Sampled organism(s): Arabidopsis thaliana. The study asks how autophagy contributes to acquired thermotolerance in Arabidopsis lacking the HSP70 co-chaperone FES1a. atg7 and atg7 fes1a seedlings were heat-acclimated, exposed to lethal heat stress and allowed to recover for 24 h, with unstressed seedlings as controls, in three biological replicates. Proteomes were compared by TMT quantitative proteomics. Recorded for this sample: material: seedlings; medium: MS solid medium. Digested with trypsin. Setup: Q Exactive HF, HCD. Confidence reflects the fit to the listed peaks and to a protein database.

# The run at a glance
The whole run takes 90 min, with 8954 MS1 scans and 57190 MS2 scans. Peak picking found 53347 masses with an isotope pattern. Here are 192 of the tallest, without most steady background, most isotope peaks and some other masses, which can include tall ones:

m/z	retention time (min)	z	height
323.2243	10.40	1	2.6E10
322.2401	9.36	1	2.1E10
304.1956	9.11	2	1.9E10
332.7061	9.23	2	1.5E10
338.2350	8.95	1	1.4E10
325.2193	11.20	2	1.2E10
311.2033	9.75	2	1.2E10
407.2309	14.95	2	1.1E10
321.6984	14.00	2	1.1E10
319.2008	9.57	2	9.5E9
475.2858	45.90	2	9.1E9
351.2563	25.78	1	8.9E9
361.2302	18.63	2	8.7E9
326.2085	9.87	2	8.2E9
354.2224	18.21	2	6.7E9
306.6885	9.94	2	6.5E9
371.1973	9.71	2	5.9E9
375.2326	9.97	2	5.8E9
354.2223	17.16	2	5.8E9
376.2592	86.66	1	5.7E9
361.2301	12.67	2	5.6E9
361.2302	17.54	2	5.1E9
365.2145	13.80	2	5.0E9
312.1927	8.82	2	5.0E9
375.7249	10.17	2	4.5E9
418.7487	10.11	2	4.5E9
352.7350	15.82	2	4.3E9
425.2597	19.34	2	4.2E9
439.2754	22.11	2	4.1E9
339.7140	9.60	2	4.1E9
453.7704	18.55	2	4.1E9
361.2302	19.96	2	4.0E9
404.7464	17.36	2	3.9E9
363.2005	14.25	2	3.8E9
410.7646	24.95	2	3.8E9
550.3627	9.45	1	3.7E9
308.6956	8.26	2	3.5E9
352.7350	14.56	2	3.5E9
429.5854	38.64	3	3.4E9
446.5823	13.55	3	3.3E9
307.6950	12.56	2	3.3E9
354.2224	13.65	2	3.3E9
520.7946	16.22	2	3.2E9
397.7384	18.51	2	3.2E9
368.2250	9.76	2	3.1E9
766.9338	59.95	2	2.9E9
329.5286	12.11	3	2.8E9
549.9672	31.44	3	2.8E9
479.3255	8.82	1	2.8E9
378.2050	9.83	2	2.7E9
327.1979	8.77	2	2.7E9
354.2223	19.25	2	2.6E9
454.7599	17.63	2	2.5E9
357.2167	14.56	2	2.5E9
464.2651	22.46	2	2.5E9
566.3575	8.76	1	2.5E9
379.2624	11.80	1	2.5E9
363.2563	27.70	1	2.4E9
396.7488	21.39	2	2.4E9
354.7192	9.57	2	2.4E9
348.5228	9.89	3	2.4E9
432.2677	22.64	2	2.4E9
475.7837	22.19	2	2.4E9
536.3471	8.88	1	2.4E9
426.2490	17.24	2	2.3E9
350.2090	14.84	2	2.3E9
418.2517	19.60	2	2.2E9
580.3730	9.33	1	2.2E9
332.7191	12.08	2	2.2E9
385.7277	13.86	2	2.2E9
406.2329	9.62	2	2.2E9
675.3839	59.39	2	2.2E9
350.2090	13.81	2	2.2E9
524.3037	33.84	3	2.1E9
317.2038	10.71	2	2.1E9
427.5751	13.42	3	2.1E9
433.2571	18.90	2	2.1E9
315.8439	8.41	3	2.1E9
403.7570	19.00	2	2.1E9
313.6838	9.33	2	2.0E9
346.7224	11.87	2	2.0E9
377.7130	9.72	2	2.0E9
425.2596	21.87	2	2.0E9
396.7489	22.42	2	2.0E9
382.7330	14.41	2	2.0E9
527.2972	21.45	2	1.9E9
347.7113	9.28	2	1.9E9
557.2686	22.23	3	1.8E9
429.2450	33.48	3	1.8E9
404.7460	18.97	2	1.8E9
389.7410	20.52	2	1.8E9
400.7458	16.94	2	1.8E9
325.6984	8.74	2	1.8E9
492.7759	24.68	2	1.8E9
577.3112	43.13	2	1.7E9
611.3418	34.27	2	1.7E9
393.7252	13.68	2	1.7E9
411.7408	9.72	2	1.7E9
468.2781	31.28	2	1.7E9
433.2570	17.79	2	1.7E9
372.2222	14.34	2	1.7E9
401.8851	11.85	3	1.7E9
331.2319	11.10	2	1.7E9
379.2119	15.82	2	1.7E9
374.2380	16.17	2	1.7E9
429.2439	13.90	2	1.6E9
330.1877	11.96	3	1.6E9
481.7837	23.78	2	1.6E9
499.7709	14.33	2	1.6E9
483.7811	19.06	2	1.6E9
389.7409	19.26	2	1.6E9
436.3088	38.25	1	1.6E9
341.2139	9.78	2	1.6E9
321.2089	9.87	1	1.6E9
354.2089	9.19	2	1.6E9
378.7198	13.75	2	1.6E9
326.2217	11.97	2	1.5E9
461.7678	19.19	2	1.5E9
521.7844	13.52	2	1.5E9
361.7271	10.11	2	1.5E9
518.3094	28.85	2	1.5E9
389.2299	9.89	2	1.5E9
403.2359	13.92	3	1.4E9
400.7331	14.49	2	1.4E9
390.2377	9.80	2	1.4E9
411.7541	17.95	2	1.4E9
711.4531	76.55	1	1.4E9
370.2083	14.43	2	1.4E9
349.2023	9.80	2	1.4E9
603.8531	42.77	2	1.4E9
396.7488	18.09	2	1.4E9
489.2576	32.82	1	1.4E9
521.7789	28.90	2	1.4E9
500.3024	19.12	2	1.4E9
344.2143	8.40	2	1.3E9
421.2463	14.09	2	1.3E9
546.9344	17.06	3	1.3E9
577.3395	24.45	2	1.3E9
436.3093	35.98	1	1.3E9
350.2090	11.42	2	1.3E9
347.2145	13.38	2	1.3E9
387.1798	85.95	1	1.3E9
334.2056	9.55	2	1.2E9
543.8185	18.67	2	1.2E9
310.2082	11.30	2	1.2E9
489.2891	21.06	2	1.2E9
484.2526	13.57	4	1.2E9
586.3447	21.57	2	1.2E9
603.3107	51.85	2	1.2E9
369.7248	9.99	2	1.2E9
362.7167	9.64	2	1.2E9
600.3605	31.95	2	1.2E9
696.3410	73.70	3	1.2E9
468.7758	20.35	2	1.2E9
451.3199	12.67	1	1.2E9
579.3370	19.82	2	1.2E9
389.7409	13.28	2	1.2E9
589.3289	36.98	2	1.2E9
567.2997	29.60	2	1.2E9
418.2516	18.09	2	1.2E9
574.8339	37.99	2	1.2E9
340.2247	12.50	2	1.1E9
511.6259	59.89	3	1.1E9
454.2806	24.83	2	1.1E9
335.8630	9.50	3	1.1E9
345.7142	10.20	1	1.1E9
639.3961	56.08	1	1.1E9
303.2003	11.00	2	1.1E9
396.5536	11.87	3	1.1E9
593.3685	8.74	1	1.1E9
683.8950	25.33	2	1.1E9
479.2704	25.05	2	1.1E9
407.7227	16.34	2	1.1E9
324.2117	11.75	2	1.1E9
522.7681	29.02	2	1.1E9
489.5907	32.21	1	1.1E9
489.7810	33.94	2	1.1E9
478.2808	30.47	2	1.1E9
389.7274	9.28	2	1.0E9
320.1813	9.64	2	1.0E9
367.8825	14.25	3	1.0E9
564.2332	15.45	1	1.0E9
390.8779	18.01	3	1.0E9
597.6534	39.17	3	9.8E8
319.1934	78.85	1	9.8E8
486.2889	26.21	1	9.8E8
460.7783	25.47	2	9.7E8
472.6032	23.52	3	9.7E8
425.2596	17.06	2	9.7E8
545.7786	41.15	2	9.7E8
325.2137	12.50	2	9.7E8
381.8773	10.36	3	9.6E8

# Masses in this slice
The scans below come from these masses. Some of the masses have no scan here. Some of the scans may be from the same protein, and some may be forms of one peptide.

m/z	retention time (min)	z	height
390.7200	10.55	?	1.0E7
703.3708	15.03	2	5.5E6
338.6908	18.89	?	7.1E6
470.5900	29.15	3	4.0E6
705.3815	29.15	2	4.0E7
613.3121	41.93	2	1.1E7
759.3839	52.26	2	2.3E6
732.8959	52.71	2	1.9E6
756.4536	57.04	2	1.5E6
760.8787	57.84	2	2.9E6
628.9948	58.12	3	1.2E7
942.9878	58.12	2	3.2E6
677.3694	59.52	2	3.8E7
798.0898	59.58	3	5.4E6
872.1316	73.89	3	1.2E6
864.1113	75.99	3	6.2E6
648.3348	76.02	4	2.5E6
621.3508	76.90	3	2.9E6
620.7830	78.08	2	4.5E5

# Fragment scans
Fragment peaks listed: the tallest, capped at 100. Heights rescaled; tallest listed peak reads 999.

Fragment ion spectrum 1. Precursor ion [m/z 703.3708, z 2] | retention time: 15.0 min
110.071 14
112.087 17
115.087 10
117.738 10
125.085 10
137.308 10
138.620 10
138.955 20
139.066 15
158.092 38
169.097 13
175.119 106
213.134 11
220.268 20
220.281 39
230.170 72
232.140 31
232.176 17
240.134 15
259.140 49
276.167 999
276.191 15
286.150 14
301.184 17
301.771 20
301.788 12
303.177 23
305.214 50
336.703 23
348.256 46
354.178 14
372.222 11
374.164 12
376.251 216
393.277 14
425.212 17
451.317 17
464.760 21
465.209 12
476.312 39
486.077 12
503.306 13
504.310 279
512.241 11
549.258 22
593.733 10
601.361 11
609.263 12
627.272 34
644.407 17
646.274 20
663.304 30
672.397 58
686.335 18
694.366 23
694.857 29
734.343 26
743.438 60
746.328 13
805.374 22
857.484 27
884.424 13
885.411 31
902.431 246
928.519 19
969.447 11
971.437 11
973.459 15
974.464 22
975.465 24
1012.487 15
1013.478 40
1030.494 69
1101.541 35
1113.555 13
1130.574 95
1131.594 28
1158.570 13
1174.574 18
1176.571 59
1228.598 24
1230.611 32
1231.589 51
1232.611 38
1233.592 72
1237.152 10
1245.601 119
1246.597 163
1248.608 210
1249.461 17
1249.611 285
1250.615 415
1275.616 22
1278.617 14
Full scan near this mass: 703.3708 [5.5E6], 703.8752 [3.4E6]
Possible identities:
* [+304.2071]-AQPAANASDTR, secure
Source protein: Dynamin-related protein 3A (DRP3A, Q8S944)
Fragment annotation: 112.087 Imm-R-NH3, 158.092 y1-NH3, 169.097 int(PA), 175.119 y1, 240.134 int(PAA), 259.140 y2-NH3, 276.167 y2, 305.214 whole tag, 348.256 a1, 354.178 int(PAAN), 374.164 y3-NH3, 376.251 b1, 425.212 int(PAANA), 476.312 a2, 504.310 b2, 549.258 y5, 601.361 b3, 644.407 a4, 646.274 y6-NH3, 663.304 y6, 672.397 b4, 694.366 parent-H2O²⁺, 694.857 parent-NH3²⁺, 734.343 y7, 743.438 b5, 805.374 y8, 857.484 b6, 884.424 y9-H2O, 885.411 y9-NH3, 902.431 y9, 928.519 b7, 1012.487 y10-H2O, 1030.494 y10, 1113.555 b9-NH3, 1130.574 b9

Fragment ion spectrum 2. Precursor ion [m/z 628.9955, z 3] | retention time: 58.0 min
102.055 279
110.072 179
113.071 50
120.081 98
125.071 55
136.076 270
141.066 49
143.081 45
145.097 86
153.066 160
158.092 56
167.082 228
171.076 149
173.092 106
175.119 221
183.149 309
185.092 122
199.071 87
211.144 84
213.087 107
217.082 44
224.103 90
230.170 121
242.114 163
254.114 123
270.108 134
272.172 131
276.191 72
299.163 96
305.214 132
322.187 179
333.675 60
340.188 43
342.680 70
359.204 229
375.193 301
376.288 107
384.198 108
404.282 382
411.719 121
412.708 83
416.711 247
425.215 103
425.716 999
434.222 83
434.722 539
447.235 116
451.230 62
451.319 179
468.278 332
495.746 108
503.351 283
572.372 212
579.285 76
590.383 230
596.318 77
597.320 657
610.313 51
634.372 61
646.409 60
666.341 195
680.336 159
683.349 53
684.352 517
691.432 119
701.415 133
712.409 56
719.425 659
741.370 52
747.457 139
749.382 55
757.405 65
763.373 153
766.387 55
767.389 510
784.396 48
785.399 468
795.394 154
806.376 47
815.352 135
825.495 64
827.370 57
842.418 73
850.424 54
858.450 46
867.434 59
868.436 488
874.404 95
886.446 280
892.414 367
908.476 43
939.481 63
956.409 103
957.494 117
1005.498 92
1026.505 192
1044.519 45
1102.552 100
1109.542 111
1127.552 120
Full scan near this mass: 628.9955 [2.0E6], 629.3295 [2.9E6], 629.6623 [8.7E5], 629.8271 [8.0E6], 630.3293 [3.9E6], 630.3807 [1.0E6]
Possible identities:
* [+304.2071]-VVSEPIEM[+15.9949]TQEFR, secure
Source protein: NADH dehydrogenase [ubiquinone] iron-sulfur protein 3 (NAD9, Q95748)
Fragment annotation: 102.055 Imm-E, 120.081 Imm-F, 158.092 y1-NH3, 175.119 y1, 305.214 whole tag, 322.187 y2, 376.288 a1, 404.282 b1, 451.230 y3, 503.351 b2, 572.372 b3-H2O, 579.285 y4, 590.383 b3, 680.336 y5, 691.432 a4, 701.415 b4-H2O, 719.425 b4, 763.373 y6-CH4SO, 827.370 y6, 892.414 y7-CH4SO, 956.409 y7, 1005.498 y8-CH4SO, 1102.552 y9-CH4SO

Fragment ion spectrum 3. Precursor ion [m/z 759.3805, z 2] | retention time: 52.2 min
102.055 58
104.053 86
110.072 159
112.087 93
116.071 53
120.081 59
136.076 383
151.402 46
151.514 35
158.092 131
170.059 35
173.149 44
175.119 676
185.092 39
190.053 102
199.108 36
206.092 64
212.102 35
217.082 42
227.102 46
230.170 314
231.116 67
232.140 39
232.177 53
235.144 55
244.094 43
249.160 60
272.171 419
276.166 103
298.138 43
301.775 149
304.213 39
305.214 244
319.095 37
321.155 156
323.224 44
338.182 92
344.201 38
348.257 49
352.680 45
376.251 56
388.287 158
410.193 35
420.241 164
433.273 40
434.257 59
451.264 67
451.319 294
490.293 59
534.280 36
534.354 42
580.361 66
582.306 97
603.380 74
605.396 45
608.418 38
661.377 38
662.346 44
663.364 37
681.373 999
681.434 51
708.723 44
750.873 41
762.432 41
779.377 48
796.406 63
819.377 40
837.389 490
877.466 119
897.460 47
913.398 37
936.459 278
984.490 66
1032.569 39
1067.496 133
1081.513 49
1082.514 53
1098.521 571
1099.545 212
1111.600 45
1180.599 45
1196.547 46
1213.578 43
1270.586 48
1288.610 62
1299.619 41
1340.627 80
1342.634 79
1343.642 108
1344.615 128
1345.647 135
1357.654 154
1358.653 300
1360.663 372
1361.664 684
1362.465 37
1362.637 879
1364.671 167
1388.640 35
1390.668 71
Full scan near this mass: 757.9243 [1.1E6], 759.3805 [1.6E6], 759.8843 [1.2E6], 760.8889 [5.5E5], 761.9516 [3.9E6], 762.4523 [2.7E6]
Possible identities:
* [+304.2071]-DNSTDVMLYR, secure
Source protein: Exocyst complex component SEC6 (SEC6, Q94AI6)
Fragment annotation: 104.053 Imm-M, 112.087 Imm-R-NH3, 136.076 Imm-Y, 158.092 y1-NH3, 175.119 y1, 305.214 whole tag, 321.155 y2-NH3, 338.182 y2, 344.201 int(VML), 420.241 b1, 451.264 y3, 534.280 b2, 582.306 y4, 681.373 y5, 750.873 parent-NH3²⁺, 779.377 y6-NH3, 796.406 y6, 819.377 b5-H2O, 837.389 b5, 897.460 y7, 936.459 b6, 984.490 y8, 1067.496 b7, 1098.521 y9, 1343.642 b9

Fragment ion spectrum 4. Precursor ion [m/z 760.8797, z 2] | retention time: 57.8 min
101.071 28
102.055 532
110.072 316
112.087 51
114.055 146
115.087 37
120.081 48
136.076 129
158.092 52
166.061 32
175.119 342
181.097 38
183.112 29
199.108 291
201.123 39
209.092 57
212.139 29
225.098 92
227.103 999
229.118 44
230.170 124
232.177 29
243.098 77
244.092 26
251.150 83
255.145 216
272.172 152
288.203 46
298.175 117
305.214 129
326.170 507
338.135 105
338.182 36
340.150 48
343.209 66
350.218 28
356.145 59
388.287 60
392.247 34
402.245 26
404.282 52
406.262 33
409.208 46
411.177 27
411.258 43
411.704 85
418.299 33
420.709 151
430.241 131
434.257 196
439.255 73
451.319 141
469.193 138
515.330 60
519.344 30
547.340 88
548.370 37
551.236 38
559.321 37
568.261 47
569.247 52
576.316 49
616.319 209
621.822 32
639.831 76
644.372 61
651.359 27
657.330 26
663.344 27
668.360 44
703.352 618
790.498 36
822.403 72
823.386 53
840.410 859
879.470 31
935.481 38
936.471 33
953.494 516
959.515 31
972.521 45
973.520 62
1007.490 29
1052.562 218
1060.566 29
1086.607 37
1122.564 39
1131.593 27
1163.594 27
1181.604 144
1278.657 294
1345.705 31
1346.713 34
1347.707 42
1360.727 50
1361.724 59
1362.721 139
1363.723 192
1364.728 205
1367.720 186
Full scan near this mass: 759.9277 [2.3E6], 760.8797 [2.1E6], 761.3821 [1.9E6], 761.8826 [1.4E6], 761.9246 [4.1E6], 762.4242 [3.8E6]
Possible identities:
* [+42.0106]-AEPEVIHSWSAPR, secure
Source protein: Branched-chain-amino-acid aminotransferase-like protein 1 (At3g05190, Q8W0Z7)
Fragment annotation: 102.055 Imm-E, 110.072 Imm-H, 112.087 Imm-R-NH3, 114.055 b1, 158.092 y1-NH3, 175.119 y1, 199.108 int(EP-CO), 201.123 int(EV-CO), 209.092 int(EP-H2O), 225.098 int(HS), 227.103 int(EP), 229.118 int(EV), 243.098 b2, 251.150 int(IH), 255.145 y2-NH3, 272.172 y2, 326.170 int(PEV), 338.135 int(EPE-H2O), 338.182 int(IHS), 340.150 b3, 343.209 y3, 350.218 int(VIH), 356.145 int(EPE), 411.177 int(HSW), 411.704 y7-H2O²⁺, 420.709 y7²⁺, 430.241 y4, 439.255 int(PEVI), 469.193 b4, 568.261 b5, 576.316 int(PEVIH), 616.319 y5, 639.831 y11²⁺, 663.344 int(PEVIHS), 703.352 y6, 822.403 y7-H2O, 823.386 y7-NH3, 840.410 y7, 935.481 y8-H2O, 936.471 y8-NH3, 953.494 y8, 1052.562 y9, 1163.594 y10-H2O, 1181.604 y10, 1278.657 y11

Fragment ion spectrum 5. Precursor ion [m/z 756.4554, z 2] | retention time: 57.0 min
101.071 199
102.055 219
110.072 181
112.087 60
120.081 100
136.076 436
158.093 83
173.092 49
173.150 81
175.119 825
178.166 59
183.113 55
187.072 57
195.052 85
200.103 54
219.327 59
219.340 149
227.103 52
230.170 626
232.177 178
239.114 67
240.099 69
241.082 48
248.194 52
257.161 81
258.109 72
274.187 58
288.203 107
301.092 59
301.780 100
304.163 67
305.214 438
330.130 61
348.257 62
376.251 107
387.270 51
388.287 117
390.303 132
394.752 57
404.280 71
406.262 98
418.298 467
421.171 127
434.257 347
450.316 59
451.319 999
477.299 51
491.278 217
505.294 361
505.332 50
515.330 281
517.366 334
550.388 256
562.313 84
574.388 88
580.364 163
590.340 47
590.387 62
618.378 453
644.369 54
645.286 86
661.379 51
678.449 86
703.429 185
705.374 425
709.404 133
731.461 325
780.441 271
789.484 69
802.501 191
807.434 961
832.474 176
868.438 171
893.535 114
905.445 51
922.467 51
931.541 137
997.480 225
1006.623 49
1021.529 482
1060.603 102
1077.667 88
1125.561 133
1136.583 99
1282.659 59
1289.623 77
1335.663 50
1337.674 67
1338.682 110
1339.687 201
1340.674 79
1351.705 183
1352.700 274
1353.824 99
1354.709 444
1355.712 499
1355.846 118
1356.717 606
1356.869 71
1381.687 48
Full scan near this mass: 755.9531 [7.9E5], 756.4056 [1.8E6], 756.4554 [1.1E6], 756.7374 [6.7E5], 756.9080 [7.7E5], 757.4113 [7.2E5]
Possible identities:
* [+304.2071]-EALLAEEK[+304.2071] at M+1, secure
Source protein: Dynamin-related protein 3A (DRP3A, Q8S944)
Fragment annotation: 102.055 Imm-E, 305.214 whole tag, 330.130 int(AEE), 406.262 a1, 434.257 b1, 451.319 y1, 477.299 a2, 505.294 b2, 580.364 y2, 590.387 a3, 618.378 b3, 709.404 y3, 731.461 b4, 780.441 y4, 802.501 b5, 893.535 y5, 931.541 b6

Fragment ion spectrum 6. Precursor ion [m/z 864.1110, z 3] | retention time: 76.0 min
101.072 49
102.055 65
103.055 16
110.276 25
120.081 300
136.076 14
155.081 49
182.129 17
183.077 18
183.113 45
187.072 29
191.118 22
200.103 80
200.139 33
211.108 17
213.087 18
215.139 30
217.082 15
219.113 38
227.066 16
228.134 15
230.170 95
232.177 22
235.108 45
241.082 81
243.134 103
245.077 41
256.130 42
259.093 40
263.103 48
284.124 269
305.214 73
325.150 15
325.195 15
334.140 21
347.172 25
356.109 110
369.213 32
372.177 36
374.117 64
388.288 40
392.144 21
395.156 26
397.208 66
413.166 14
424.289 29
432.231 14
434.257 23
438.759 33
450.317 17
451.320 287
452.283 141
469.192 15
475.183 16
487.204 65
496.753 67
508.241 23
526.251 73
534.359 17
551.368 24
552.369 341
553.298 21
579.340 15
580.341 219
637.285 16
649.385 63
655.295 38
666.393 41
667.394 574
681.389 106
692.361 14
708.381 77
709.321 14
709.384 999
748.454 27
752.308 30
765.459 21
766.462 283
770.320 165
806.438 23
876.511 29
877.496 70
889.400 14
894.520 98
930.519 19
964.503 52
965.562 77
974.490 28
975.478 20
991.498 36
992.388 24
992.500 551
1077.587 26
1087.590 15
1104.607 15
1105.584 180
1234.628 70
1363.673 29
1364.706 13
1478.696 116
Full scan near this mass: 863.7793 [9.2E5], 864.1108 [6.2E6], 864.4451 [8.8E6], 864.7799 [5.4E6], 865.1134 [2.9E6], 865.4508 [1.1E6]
Possible identities:
* [+304.2071]-FQEPGEIEEDFAQVDTK[+304.2071], secure
Source protein: soluble epoxide hydrolase (At4g02340, A0A178V3C7)
Fragment annotation: 101.072 Imm-Q, 102.055 Imm-E, 120.081 Imm-F, 155.081 int(PG), 187.072 int(GE), 191.118 int(FA-CO), 200.103 int(AQ), 200.139 int(QV-CO), 215.139 int(EI-CO), 217.082 int(DT), 219.113 int(FA), 227.066 int(ED-H2O), 228.134 int(QV), 235.108 int(DF-CO), 241.082 int(EE-H2O), 243.134 int(EI), 245.077 int(ED), 259.093 int(EE), 263.103 int(DF), 284.124 int(EPG), 305.214 whole tag, 325.195 y3-H2O²⁺, 334.140 int(DFA), 347.172 int(FAQ), 356.109 int(EED-H2O), 372.177 int(EIE), 374.117 int(EED), 392.144 int(EDF), 397.208 int(PGEI), 413.166 int(EPGE), 424.289 a1, 438.759 y5-H2O²⁺, 451.320 y1, 452.283 b1, 487.204 int(IEED), 526.251 int(PGEIE), 534.359 y2-H2O, 552.369 y2, 580.341 b2, 649.385 y3-H2O, 655.295 int(PGEIEE), 667.394 y3, 681.389 a3, 692.361 b3-NH3, 709.384 b3, 748.454 y4-H2O, 766.462 y4, 806.438 b4, 876.511 y5-H2O, 877.496 y5-NH3, 894.520 y5, 964.503 a6, 965.562 y6, 974.490 b6-H2O, 975.478 b6-NH3, 992.500 b6, 1077.587 a7, 1105.584 b7, 1234.628 b8, 1363.673 b9, 1478.696 b10

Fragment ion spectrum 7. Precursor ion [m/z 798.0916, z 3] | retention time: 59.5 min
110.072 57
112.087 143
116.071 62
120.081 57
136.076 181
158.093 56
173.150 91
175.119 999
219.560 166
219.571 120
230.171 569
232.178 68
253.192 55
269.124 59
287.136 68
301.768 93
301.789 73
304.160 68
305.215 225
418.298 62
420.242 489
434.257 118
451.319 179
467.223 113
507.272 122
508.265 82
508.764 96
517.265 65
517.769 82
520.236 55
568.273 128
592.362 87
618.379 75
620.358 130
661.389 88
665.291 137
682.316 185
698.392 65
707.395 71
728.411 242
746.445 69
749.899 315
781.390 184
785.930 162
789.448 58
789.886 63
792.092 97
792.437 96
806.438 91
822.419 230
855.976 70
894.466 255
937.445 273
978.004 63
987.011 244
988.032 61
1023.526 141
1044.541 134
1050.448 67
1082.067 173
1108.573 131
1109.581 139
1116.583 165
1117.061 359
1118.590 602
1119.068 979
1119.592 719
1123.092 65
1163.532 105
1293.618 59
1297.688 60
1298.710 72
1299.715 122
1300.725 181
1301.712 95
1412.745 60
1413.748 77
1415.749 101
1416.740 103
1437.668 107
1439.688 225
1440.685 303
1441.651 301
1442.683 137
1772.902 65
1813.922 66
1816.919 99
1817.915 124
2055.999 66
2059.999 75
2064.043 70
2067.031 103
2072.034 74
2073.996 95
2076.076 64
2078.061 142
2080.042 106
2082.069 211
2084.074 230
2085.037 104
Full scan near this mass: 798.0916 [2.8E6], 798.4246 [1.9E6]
Possible identities:
* [+304.2071]-DSLSDDK[+304.2071]EIVNTYER, secure
Source protein: Exocyst complex component SEC6 (SEC6, Q94AI6)
Fragment annotation: 112.087 Imm-R-NH3, 136.076 Imm-Y, 158.093 y1-NH3, 175.119 y1, 287.136 y2-NH3, 304.160 y2, 305.215 whole tag, 420.242 b1, 467.223 y3, 507.272 b2, 568.273 y4, 592.362 a3, 620.358 b3, 665.291 y5-NH3, 682.316 y5, 707.395 b4, 728.411 y9²⁺, 749.899 b8²⁺, 781.390 y6, 785.930 y10²⁺, 792.092 parent-H2O³⁺, 806.438 b9²⁺, 822.419 b5, 855.976 b10²⁺, 894.466 y7, 937.445 b6, 978.004 y14-H2O²⁺, 987.011 y14²⁺, 1109.581 b14²⁺, 1772.902 y12

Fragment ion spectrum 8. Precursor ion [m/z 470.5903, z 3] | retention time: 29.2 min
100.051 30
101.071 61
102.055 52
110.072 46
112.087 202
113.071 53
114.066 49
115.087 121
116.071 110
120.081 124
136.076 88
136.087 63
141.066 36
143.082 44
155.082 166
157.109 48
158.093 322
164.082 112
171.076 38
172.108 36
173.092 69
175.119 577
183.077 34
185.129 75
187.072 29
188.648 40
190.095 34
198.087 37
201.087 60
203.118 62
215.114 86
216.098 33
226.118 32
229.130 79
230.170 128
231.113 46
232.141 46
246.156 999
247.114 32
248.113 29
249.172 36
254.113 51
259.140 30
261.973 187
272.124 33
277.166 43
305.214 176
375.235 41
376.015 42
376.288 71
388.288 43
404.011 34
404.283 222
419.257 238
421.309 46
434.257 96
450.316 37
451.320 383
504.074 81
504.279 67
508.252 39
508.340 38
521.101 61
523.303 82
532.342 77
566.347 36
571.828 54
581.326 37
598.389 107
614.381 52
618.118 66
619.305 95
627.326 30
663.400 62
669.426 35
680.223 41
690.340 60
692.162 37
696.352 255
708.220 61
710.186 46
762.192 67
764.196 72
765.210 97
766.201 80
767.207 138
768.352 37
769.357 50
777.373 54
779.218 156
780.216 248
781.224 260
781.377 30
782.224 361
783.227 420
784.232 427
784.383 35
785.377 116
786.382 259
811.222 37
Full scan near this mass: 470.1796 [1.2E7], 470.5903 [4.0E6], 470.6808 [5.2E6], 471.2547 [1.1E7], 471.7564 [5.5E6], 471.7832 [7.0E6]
Possible identities:
* [+304.2071]-VQTSADEVTR, secure
Source protein: NADH dehydrogenase [ubiquinone] iron-sulfur protein 3 (NAD9, Q95748)
Fragment annotation: 101.071 Imm-Q, 102.055 Imm-E, 112.087 Imm-R-NH3, 157.109 y1-H2O, 158.093 y1-NH3, 175.119 y1, 259.140 y2-NH3, 305.214 whole tag, 375.235 y3, 376.288 a1, 404.283 b1, 504.279 y4, 532.342 b2, 619.305 y5, 690.340 y6, 777.373 y7

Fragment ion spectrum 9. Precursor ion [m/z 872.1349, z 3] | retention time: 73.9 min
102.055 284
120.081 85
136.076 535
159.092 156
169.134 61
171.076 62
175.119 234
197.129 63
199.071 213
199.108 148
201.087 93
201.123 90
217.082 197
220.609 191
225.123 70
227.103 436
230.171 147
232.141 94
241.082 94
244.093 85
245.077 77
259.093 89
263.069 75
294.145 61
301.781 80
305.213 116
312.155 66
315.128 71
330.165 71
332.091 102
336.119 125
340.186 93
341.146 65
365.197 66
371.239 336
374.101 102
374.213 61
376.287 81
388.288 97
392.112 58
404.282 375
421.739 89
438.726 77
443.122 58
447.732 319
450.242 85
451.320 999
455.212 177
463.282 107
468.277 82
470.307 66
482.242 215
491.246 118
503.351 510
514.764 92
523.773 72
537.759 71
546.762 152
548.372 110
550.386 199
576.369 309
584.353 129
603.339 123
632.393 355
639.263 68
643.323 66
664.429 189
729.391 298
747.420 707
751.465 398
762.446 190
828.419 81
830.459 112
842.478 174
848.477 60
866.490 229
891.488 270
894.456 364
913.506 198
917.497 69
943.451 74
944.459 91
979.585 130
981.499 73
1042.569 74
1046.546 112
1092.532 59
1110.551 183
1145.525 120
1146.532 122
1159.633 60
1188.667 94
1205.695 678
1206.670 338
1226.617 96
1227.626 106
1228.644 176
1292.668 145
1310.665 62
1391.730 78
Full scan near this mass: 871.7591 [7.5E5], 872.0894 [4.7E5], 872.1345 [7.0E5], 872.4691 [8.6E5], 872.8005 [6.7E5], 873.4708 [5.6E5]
Possible identities:
* [+304.2071]-VVEDM[+15.9949]SELSVPELDSNVK[+304.2071], secure
Source protein: Histidinol dehydrogenase, chloroplastic (HISN8, Q9C5U8)
Fragment annotation: 102.055 Imm-E, 305.213 whole tag, 312.155 int(SEL-H2O), 330.165 int(SEL), 340.186 int(PEL), 374.101 int(EDM[+15.9949]-H2O), 376.287 a1, 392.112 int(EDM[+15.9949]), 404.282 b1, 451.320 y1, 455.212 int(PELD), 503.351 b2, 550.386 y2, 603.339 y8²⁺, 632.393 b3, 664.429 y3, 747.420 b4, 751.465 y4, 830.459 b5-CH4SO, 848.477 y5-H2O, 866.490 y5, 894.456 b5, 979.585 y6, 981.499 b6, 1092.532 b7-H2O
Another precursor seems to contribute: [+304.2071]-TGIWEYGDIQSDDEDNVPVR/3 at m/z 871.42, with 175.119 y1, 371.239 y3, 463.282 b2, 470.307 y4, 576.369 b3, 584.353 y5, 762.446 b4, 828.419 y7, 891.488 b5, 943.451 y8

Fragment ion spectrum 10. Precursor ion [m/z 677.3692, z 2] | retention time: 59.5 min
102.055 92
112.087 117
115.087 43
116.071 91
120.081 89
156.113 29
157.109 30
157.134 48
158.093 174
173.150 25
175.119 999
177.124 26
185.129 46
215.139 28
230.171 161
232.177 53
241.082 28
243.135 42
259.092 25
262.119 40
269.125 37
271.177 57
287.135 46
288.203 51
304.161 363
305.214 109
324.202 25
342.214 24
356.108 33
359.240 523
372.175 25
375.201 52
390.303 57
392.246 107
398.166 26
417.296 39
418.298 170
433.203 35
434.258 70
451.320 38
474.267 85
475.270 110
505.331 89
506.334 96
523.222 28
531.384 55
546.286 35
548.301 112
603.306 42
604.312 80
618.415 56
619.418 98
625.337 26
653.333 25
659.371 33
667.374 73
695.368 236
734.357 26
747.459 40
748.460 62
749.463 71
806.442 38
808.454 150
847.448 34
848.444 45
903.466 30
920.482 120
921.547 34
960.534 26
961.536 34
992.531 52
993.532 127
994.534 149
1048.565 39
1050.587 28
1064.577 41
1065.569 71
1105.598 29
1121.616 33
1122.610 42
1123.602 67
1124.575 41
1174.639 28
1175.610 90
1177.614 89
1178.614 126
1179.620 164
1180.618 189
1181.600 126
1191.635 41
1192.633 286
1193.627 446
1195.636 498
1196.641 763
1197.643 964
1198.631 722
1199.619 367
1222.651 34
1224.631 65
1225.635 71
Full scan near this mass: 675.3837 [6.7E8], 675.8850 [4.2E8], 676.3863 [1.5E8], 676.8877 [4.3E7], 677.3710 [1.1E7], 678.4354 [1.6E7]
Possible identities:
* [+304.2071]-ENFILEER, secure
Source protein: Branched-chain-amino-acid aminotransferase-like protein 1 (At3g05190, Q8W0Z7) (or a close relative)
Fragment annotation: 102.055 Imm-E, 112.087 Imm-R-NH3, 120.081 Imm-F, 157.109 y1-H2O, 158.093 y1-NH3, 175.119 y1, 287.135 y2-NH3, 304.161 y2, 305.214 whole tag, 372.175 int(LEE), 375.201 int(NFI), 433.203 y3, 434.258 b1, 546.286 y4, 548.301 b2, 659.371 y5, 667.374 a3, 695.368 b3, 806.442 y6, 808.454 b4, 903.466 y7-NH3, 920.482 y7, 921.547 b5, 1050.587 b6, 1179.620 b7, 1180.618 b7 iso1

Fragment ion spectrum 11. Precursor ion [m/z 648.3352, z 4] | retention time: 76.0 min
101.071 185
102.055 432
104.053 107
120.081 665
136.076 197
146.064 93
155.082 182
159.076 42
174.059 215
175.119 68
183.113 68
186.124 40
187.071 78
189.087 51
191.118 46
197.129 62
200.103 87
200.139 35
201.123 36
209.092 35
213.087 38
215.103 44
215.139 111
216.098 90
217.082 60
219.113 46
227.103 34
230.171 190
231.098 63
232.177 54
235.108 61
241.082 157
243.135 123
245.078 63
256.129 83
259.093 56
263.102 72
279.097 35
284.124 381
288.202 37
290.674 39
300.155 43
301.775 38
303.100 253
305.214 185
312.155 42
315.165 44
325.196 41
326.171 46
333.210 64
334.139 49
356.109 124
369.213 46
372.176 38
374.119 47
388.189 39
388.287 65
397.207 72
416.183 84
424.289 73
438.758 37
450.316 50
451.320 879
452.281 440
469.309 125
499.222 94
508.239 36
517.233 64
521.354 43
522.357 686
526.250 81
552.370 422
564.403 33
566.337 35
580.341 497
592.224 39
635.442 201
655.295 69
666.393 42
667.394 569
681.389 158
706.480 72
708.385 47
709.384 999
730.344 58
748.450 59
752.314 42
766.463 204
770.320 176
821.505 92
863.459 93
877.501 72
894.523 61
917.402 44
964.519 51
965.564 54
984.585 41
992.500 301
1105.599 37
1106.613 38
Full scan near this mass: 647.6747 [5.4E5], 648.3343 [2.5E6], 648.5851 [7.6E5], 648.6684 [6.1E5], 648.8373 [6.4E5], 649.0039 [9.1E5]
Same neutral mass as scan 6, at another charge and at about the same time. Shared peaks include scan 6's b3, b6, y1, y2, y3, y4, y5 and y6.
Possible identities:
* [+304.2071]-FQEPGEIEEDFAQVDTK[+304.2071], secure
Source protein: soluble epoxide hydrolase (At4g02340, A0A178V3C7)
Fragment annotation: 101.071 Imm-Q, 102.055 Imm-E, 120.081 Imm-F, 155.082 int(PG), 159.076 int(GE-CO), 187.071 int(GE), 189.087 int(DT-CO), 191.118 int(FA-CO), 200.103 int(AQ), 209.092 int(EP-H2O), 215.103 int(VD), 215.139 int(EI-CO), 217.082 int(DT), 219.113 int(FA), 227.103 int(EP), 231.098 int(EE-CO), 235.108 int(DF-CO), 241.082 int(EE-H2O), 243.135 int(EI), 245.078 int(ED), 259.093 int(EE), 263.102 int(DF), 284.124 int(EPG), 300.155 int(GEI), 305.214 whole tag, 325.196 y3-H2O²⁺, 334.139 int(DFA), 356.109 int(EED-H2O), 372.176 int(EIE), 374.119 int(EED), 397.207 int(PGEI), 424.289 a1, 438.758 y5-H2O²⁺, 451.320 y1, 452.281 b1, 526.250 int(PGEIE), 552.370 y2, 580.341 b2, 655.295 int(PGEIEE), 667.394 y3, 681.389 a3, 709.384 b3, 748.450 y4-H2O, 766.463 y4, 863.459 b5, 877.501 y5-NH3, 894.523 y5, 965.564 y6, 992.500 b6

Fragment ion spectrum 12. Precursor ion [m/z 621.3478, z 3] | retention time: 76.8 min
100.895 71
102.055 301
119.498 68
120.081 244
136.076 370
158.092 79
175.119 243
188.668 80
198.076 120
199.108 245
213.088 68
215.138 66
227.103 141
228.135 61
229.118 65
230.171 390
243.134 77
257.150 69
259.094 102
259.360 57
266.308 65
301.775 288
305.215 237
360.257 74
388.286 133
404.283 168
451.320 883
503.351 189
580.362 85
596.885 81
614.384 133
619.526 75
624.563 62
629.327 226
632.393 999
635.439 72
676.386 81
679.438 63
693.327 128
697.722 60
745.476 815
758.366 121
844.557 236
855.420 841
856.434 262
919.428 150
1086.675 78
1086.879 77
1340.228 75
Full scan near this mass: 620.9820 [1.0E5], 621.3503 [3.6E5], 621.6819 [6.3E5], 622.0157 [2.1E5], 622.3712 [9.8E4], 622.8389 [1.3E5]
Possible identities:
* [+304.2071]-VVEIVVPELEEM[+15.9949]R, secure
Source protein: Fatty acid amide hydrolase (FAAH, Q7XJJ7)
Fragment annotation: 102.055 Imm-E, 158.092 y1-NH3, 175.119 y1, 305.215 whole tag, 404.283 b1, 503.351 b2, 614.384 b3-H2O, 629.327 y5-CH4SO, 632.393 b3, 693.327 y5, 745.476 b4, 758.366 y6-CH4SO, 844.557 b5, 855.420 y7-CH4SO, 919.428 y7

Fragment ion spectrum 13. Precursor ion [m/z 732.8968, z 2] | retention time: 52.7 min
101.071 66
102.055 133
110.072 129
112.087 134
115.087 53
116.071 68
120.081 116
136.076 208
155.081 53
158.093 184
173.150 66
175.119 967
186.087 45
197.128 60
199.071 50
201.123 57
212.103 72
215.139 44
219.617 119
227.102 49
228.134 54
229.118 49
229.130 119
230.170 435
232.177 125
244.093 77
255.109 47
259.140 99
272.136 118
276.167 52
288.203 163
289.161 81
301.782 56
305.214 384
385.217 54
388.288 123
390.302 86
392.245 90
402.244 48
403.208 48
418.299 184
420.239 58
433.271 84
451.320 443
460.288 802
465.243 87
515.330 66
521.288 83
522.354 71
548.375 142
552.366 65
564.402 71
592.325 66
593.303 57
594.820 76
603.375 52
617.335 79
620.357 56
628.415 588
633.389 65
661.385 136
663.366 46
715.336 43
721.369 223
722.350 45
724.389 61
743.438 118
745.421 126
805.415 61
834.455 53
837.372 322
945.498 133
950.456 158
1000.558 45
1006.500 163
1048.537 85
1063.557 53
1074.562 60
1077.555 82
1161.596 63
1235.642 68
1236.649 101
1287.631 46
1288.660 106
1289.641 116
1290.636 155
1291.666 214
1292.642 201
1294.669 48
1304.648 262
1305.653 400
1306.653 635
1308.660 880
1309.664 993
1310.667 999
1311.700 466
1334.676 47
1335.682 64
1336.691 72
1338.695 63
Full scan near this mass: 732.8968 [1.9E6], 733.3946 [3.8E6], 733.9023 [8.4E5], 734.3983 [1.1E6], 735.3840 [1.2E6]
Possible identities:
* [+304.2071]-C[+57.0215]QEDILLNR, secure
Source protein: Dynamin-related protein 3A (DRP3A, Q8S944)
Fragment annotation: 101.071 Imm-Q, 102.055 Imm-E, 112.087 Imm-R-NH3, 158.093 y1-NH3, 175.119 y1, 272.136 y2-NH3, 289.161 y2, 305.214 whole tag, 385.217 y3-NH3, 402.244 y3, 465.243 b1, 515.330 y4, 593.303 b2, 628.415 y5, 722.350 b3, 724.389 parent-NH3²⁺, 743.438 y6, 837.372 b4, 950.456 b5, 1063.557 b6
Another precursor seems to contribute: [+304.2071]-SEAELGDALTR/2 at m/z 733.40, with 276.167 y2, 460.288 y4, 521.288 b2, 592.325 b3, 721.369 b4, 745.421 y7, 834.455 b5, 945.498 y9, 1006.500 b7, 1291.666 b10

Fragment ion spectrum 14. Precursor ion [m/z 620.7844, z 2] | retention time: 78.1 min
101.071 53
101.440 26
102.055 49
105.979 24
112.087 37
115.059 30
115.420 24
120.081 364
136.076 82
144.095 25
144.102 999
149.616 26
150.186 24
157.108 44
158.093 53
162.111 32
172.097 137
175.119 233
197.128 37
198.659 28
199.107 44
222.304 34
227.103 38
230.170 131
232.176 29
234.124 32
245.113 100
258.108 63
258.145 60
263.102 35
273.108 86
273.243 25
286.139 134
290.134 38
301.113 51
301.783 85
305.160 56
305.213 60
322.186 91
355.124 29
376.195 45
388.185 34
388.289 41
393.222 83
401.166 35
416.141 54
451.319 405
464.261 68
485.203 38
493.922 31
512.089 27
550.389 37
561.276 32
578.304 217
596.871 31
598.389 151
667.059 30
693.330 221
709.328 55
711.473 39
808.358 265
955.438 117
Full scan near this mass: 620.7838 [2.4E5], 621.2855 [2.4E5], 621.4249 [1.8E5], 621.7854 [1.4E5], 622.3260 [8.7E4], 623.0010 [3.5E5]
Possible identities: no reliable match

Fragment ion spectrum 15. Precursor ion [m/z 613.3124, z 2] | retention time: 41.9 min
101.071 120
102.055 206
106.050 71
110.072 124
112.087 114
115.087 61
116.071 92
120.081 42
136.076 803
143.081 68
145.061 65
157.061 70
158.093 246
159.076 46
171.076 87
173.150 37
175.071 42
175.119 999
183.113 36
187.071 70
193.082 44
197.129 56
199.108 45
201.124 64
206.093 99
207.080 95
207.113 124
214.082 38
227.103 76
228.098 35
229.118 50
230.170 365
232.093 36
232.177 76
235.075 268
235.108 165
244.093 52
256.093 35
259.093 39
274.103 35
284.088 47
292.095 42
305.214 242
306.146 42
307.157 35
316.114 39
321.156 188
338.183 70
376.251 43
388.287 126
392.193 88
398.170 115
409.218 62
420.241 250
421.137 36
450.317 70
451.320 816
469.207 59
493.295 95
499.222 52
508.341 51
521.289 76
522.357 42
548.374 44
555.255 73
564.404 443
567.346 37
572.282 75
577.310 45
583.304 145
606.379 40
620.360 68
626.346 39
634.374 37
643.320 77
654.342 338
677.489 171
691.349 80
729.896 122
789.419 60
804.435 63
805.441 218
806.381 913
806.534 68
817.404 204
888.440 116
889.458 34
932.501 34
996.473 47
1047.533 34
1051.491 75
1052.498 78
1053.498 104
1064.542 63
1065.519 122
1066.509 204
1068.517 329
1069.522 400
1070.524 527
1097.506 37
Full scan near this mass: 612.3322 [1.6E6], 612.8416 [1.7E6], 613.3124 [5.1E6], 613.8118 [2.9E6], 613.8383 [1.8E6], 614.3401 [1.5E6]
Possible identities:
* [+304.2071]-DYAYAYR, secure
Source protein: Fatty acid amide hydrolase (FAAH, Q7XJJ7)
Fragment annotation: 112.087 Imm-R-NH3, 136.076 Imm-Y, 158.093 y1-NH3, 175.119 y1, 305.214 whole tag, 306.146 int(AYA), 321.156 y2-NH3, 338.183 y2, 392.193 y3-NH3, 398.170 int(YAY), 409.218 y3, 420.241 b1, 469.207 int(YAYA), 555.255 y4-NH3, 572.282 y4, 583.304 b2, 626.346 a3, 643.320 y5, 654.342 b3, 806.381 y6, 817.404 b4, 888.440 b5

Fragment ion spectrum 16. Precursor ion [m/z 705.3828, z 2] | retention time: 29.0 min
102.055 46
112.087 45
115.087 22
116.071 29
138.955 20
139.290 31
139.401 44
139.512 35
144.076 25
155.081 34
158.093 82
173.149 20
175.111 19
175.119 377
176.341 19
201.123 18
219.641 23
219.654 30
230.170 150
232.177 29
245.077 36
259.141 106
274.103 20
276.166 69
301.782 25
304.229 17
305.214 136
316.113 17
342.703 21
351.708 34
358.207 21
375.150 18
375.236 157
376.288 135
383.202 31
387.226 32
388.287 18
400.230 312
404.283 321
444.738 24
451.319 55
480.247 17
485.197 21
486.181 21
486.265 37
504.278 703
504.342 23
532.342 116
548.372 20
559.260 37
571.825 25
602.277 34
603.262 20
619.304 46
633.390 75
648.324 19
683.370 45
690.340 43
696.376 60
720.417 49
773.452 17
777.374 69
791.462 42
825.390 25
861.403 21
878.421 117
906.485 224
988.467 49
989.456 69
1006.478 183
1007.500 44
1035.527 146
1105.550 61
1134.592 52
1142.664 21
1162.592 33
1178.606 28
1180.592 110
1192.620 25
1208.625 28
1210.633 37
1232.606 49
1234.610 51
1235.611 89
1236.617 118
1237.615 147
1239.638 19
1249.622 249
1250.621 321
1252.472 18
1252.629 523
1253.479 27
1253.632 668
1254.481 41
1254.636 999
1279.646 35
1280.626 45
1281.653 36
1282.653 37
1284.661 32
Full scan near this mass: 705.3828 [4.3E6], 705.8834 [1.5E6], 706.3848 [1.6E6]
Same neutral mass as scan 8, at another charge and at about the same time. Recurring here: that scan's b1, b2, y1, y3, y4, y5, y6 and y7.
Possible identities:
* [+304.2071]-VQTSADEVTR, secure
Source protein: NADH dehydrogenase [ubiquinone] iron-sulfur protein 3 (NAD9, Q95748)
Fragment annotation: 102.055 Imm-E, 112.087 Imm-R-NH3, 158.093 y1-NH3, 175.119 y1, 259.141 y2-NH3, 274.103 int(SAD), 276.166 y2, 305.214 whole tag, 316.113 int(ADE), 358.207 y3-NH3, 375.150 int(TSAD), 375.236 y3, 376.288 a1, 404.283 b1, 486.265 y4-H2O, 504.278 y4, 504.342 a2, 532.342 b2, 602.277 y5-NH3, 619.304 y5, 633.390 b3, 690.340 y6, 696.376 parent-H2O²⁺, 720.417 b4, 773.452 b5-H2O, 777.374 y7, 791.462 b5, 878.421 y8, 906.485 b6, 988.467 y9-H2O, 989.456 y9-NH3, 1006.478 y9, 1035.527 b7, 1134.592 b8

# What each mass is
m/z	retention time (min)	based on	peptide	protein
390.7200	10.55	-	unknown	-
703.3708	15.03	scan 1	[+304.2071]-AQPAANASDTR	DRP3A
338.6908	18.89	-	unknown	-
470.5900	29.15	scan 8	[+304.2071]-VQTSADEVTR	NAD9
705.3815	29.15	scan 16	[+304.2071]-VQTSADEVTR	NAD9
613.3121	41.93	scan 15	[+304.2071]-DYAYAYR	FAAH
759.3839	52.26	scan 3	[+304.2071]-DNSTDVMLYR	SEC6
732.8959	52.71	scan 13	[+304.2071]-C[+57.0215]QEDILLNR	DRP3A
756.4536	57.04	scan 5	[+304.2071]-EALLAEEK[+304.2071] at M+1	DRP3A
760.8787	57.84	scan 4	[+42.0106]-AEPEVIHSWSAPR	At3g05190
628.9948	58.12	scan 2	[+304.2071]-VVSEPIEM[+15.9949]TQEFR	NAD9
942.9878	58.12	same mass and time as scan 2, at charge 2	[+304.2071]-VVSEPIEM[+15.9949]TQEFR	NAD9
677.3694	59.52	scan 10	[+304.2071]-ENFILEER	At3g05190 (or a close relative)
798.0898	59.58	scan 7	[+304.2071]-DSLSDDK[+304.2071]EIVNTYER	SEC6
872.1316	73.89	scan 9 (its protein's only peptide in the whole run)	[+304.2071]-VVEDM[+15.9949]SELSVPELDSNVK[+304.2071]	HISN8 (rests on one peptide)
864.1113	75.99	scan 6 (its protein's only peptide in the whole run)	[+304.2071]-FQEPGEIEEDFAQVDTK[+304.2071]	soluble epoxide hydrolase (A0A178V3C7) (rests on one peptide)
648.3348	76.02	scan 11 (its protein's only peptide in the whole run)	[+304.2071]-FQEPGEIEEDFAQVDTK[+304.2071]	soluble epoxide hydrolase (A0A178V3C7) (rests on one peptide)
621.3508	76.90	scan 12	[+304.2071]-VVEIVVPELEEM[+15.9949]R	FAAH
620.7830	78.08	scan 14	unknown	-

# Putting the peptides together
- Scans 1, 5 and 13: 3 peptides of Dynamin-related protein 3A (DRP3A, Q8S944). These scans cover residues 274-282, 286-293 and 598-608 of its 808 residues.
- Scans 2, 8 and 16: 2 peptides of NADH dehydrogenase [ubiquinone] iron-sulfur protein 3 (NAD9, Q95748). These scans cover residues 88-97 and 164-176 of its 190 residues.
- Scans 3 and 7: 2 peptides of Exocyst complex component SEC6 (SEC6, Q94AI6). These scans cover residues 133-147 and 452-461 of its 752 residues.
- Scans 4 and 10: 2 peptides of Branched-chain-amino-acid aminotransferase-like protein 1 (At3g05190, Q8W0Z7). These scans cover residues 2-14 and 482-489 of its 555 residues. 1 of the peptides could also come from a close relative.
- Scans 12 and 15: 2 peptides of Fatty acid amide hydrolase (FAAH, Q7XJJ7). These scans cover residues 133-139 and 426-438 of its 607 residues.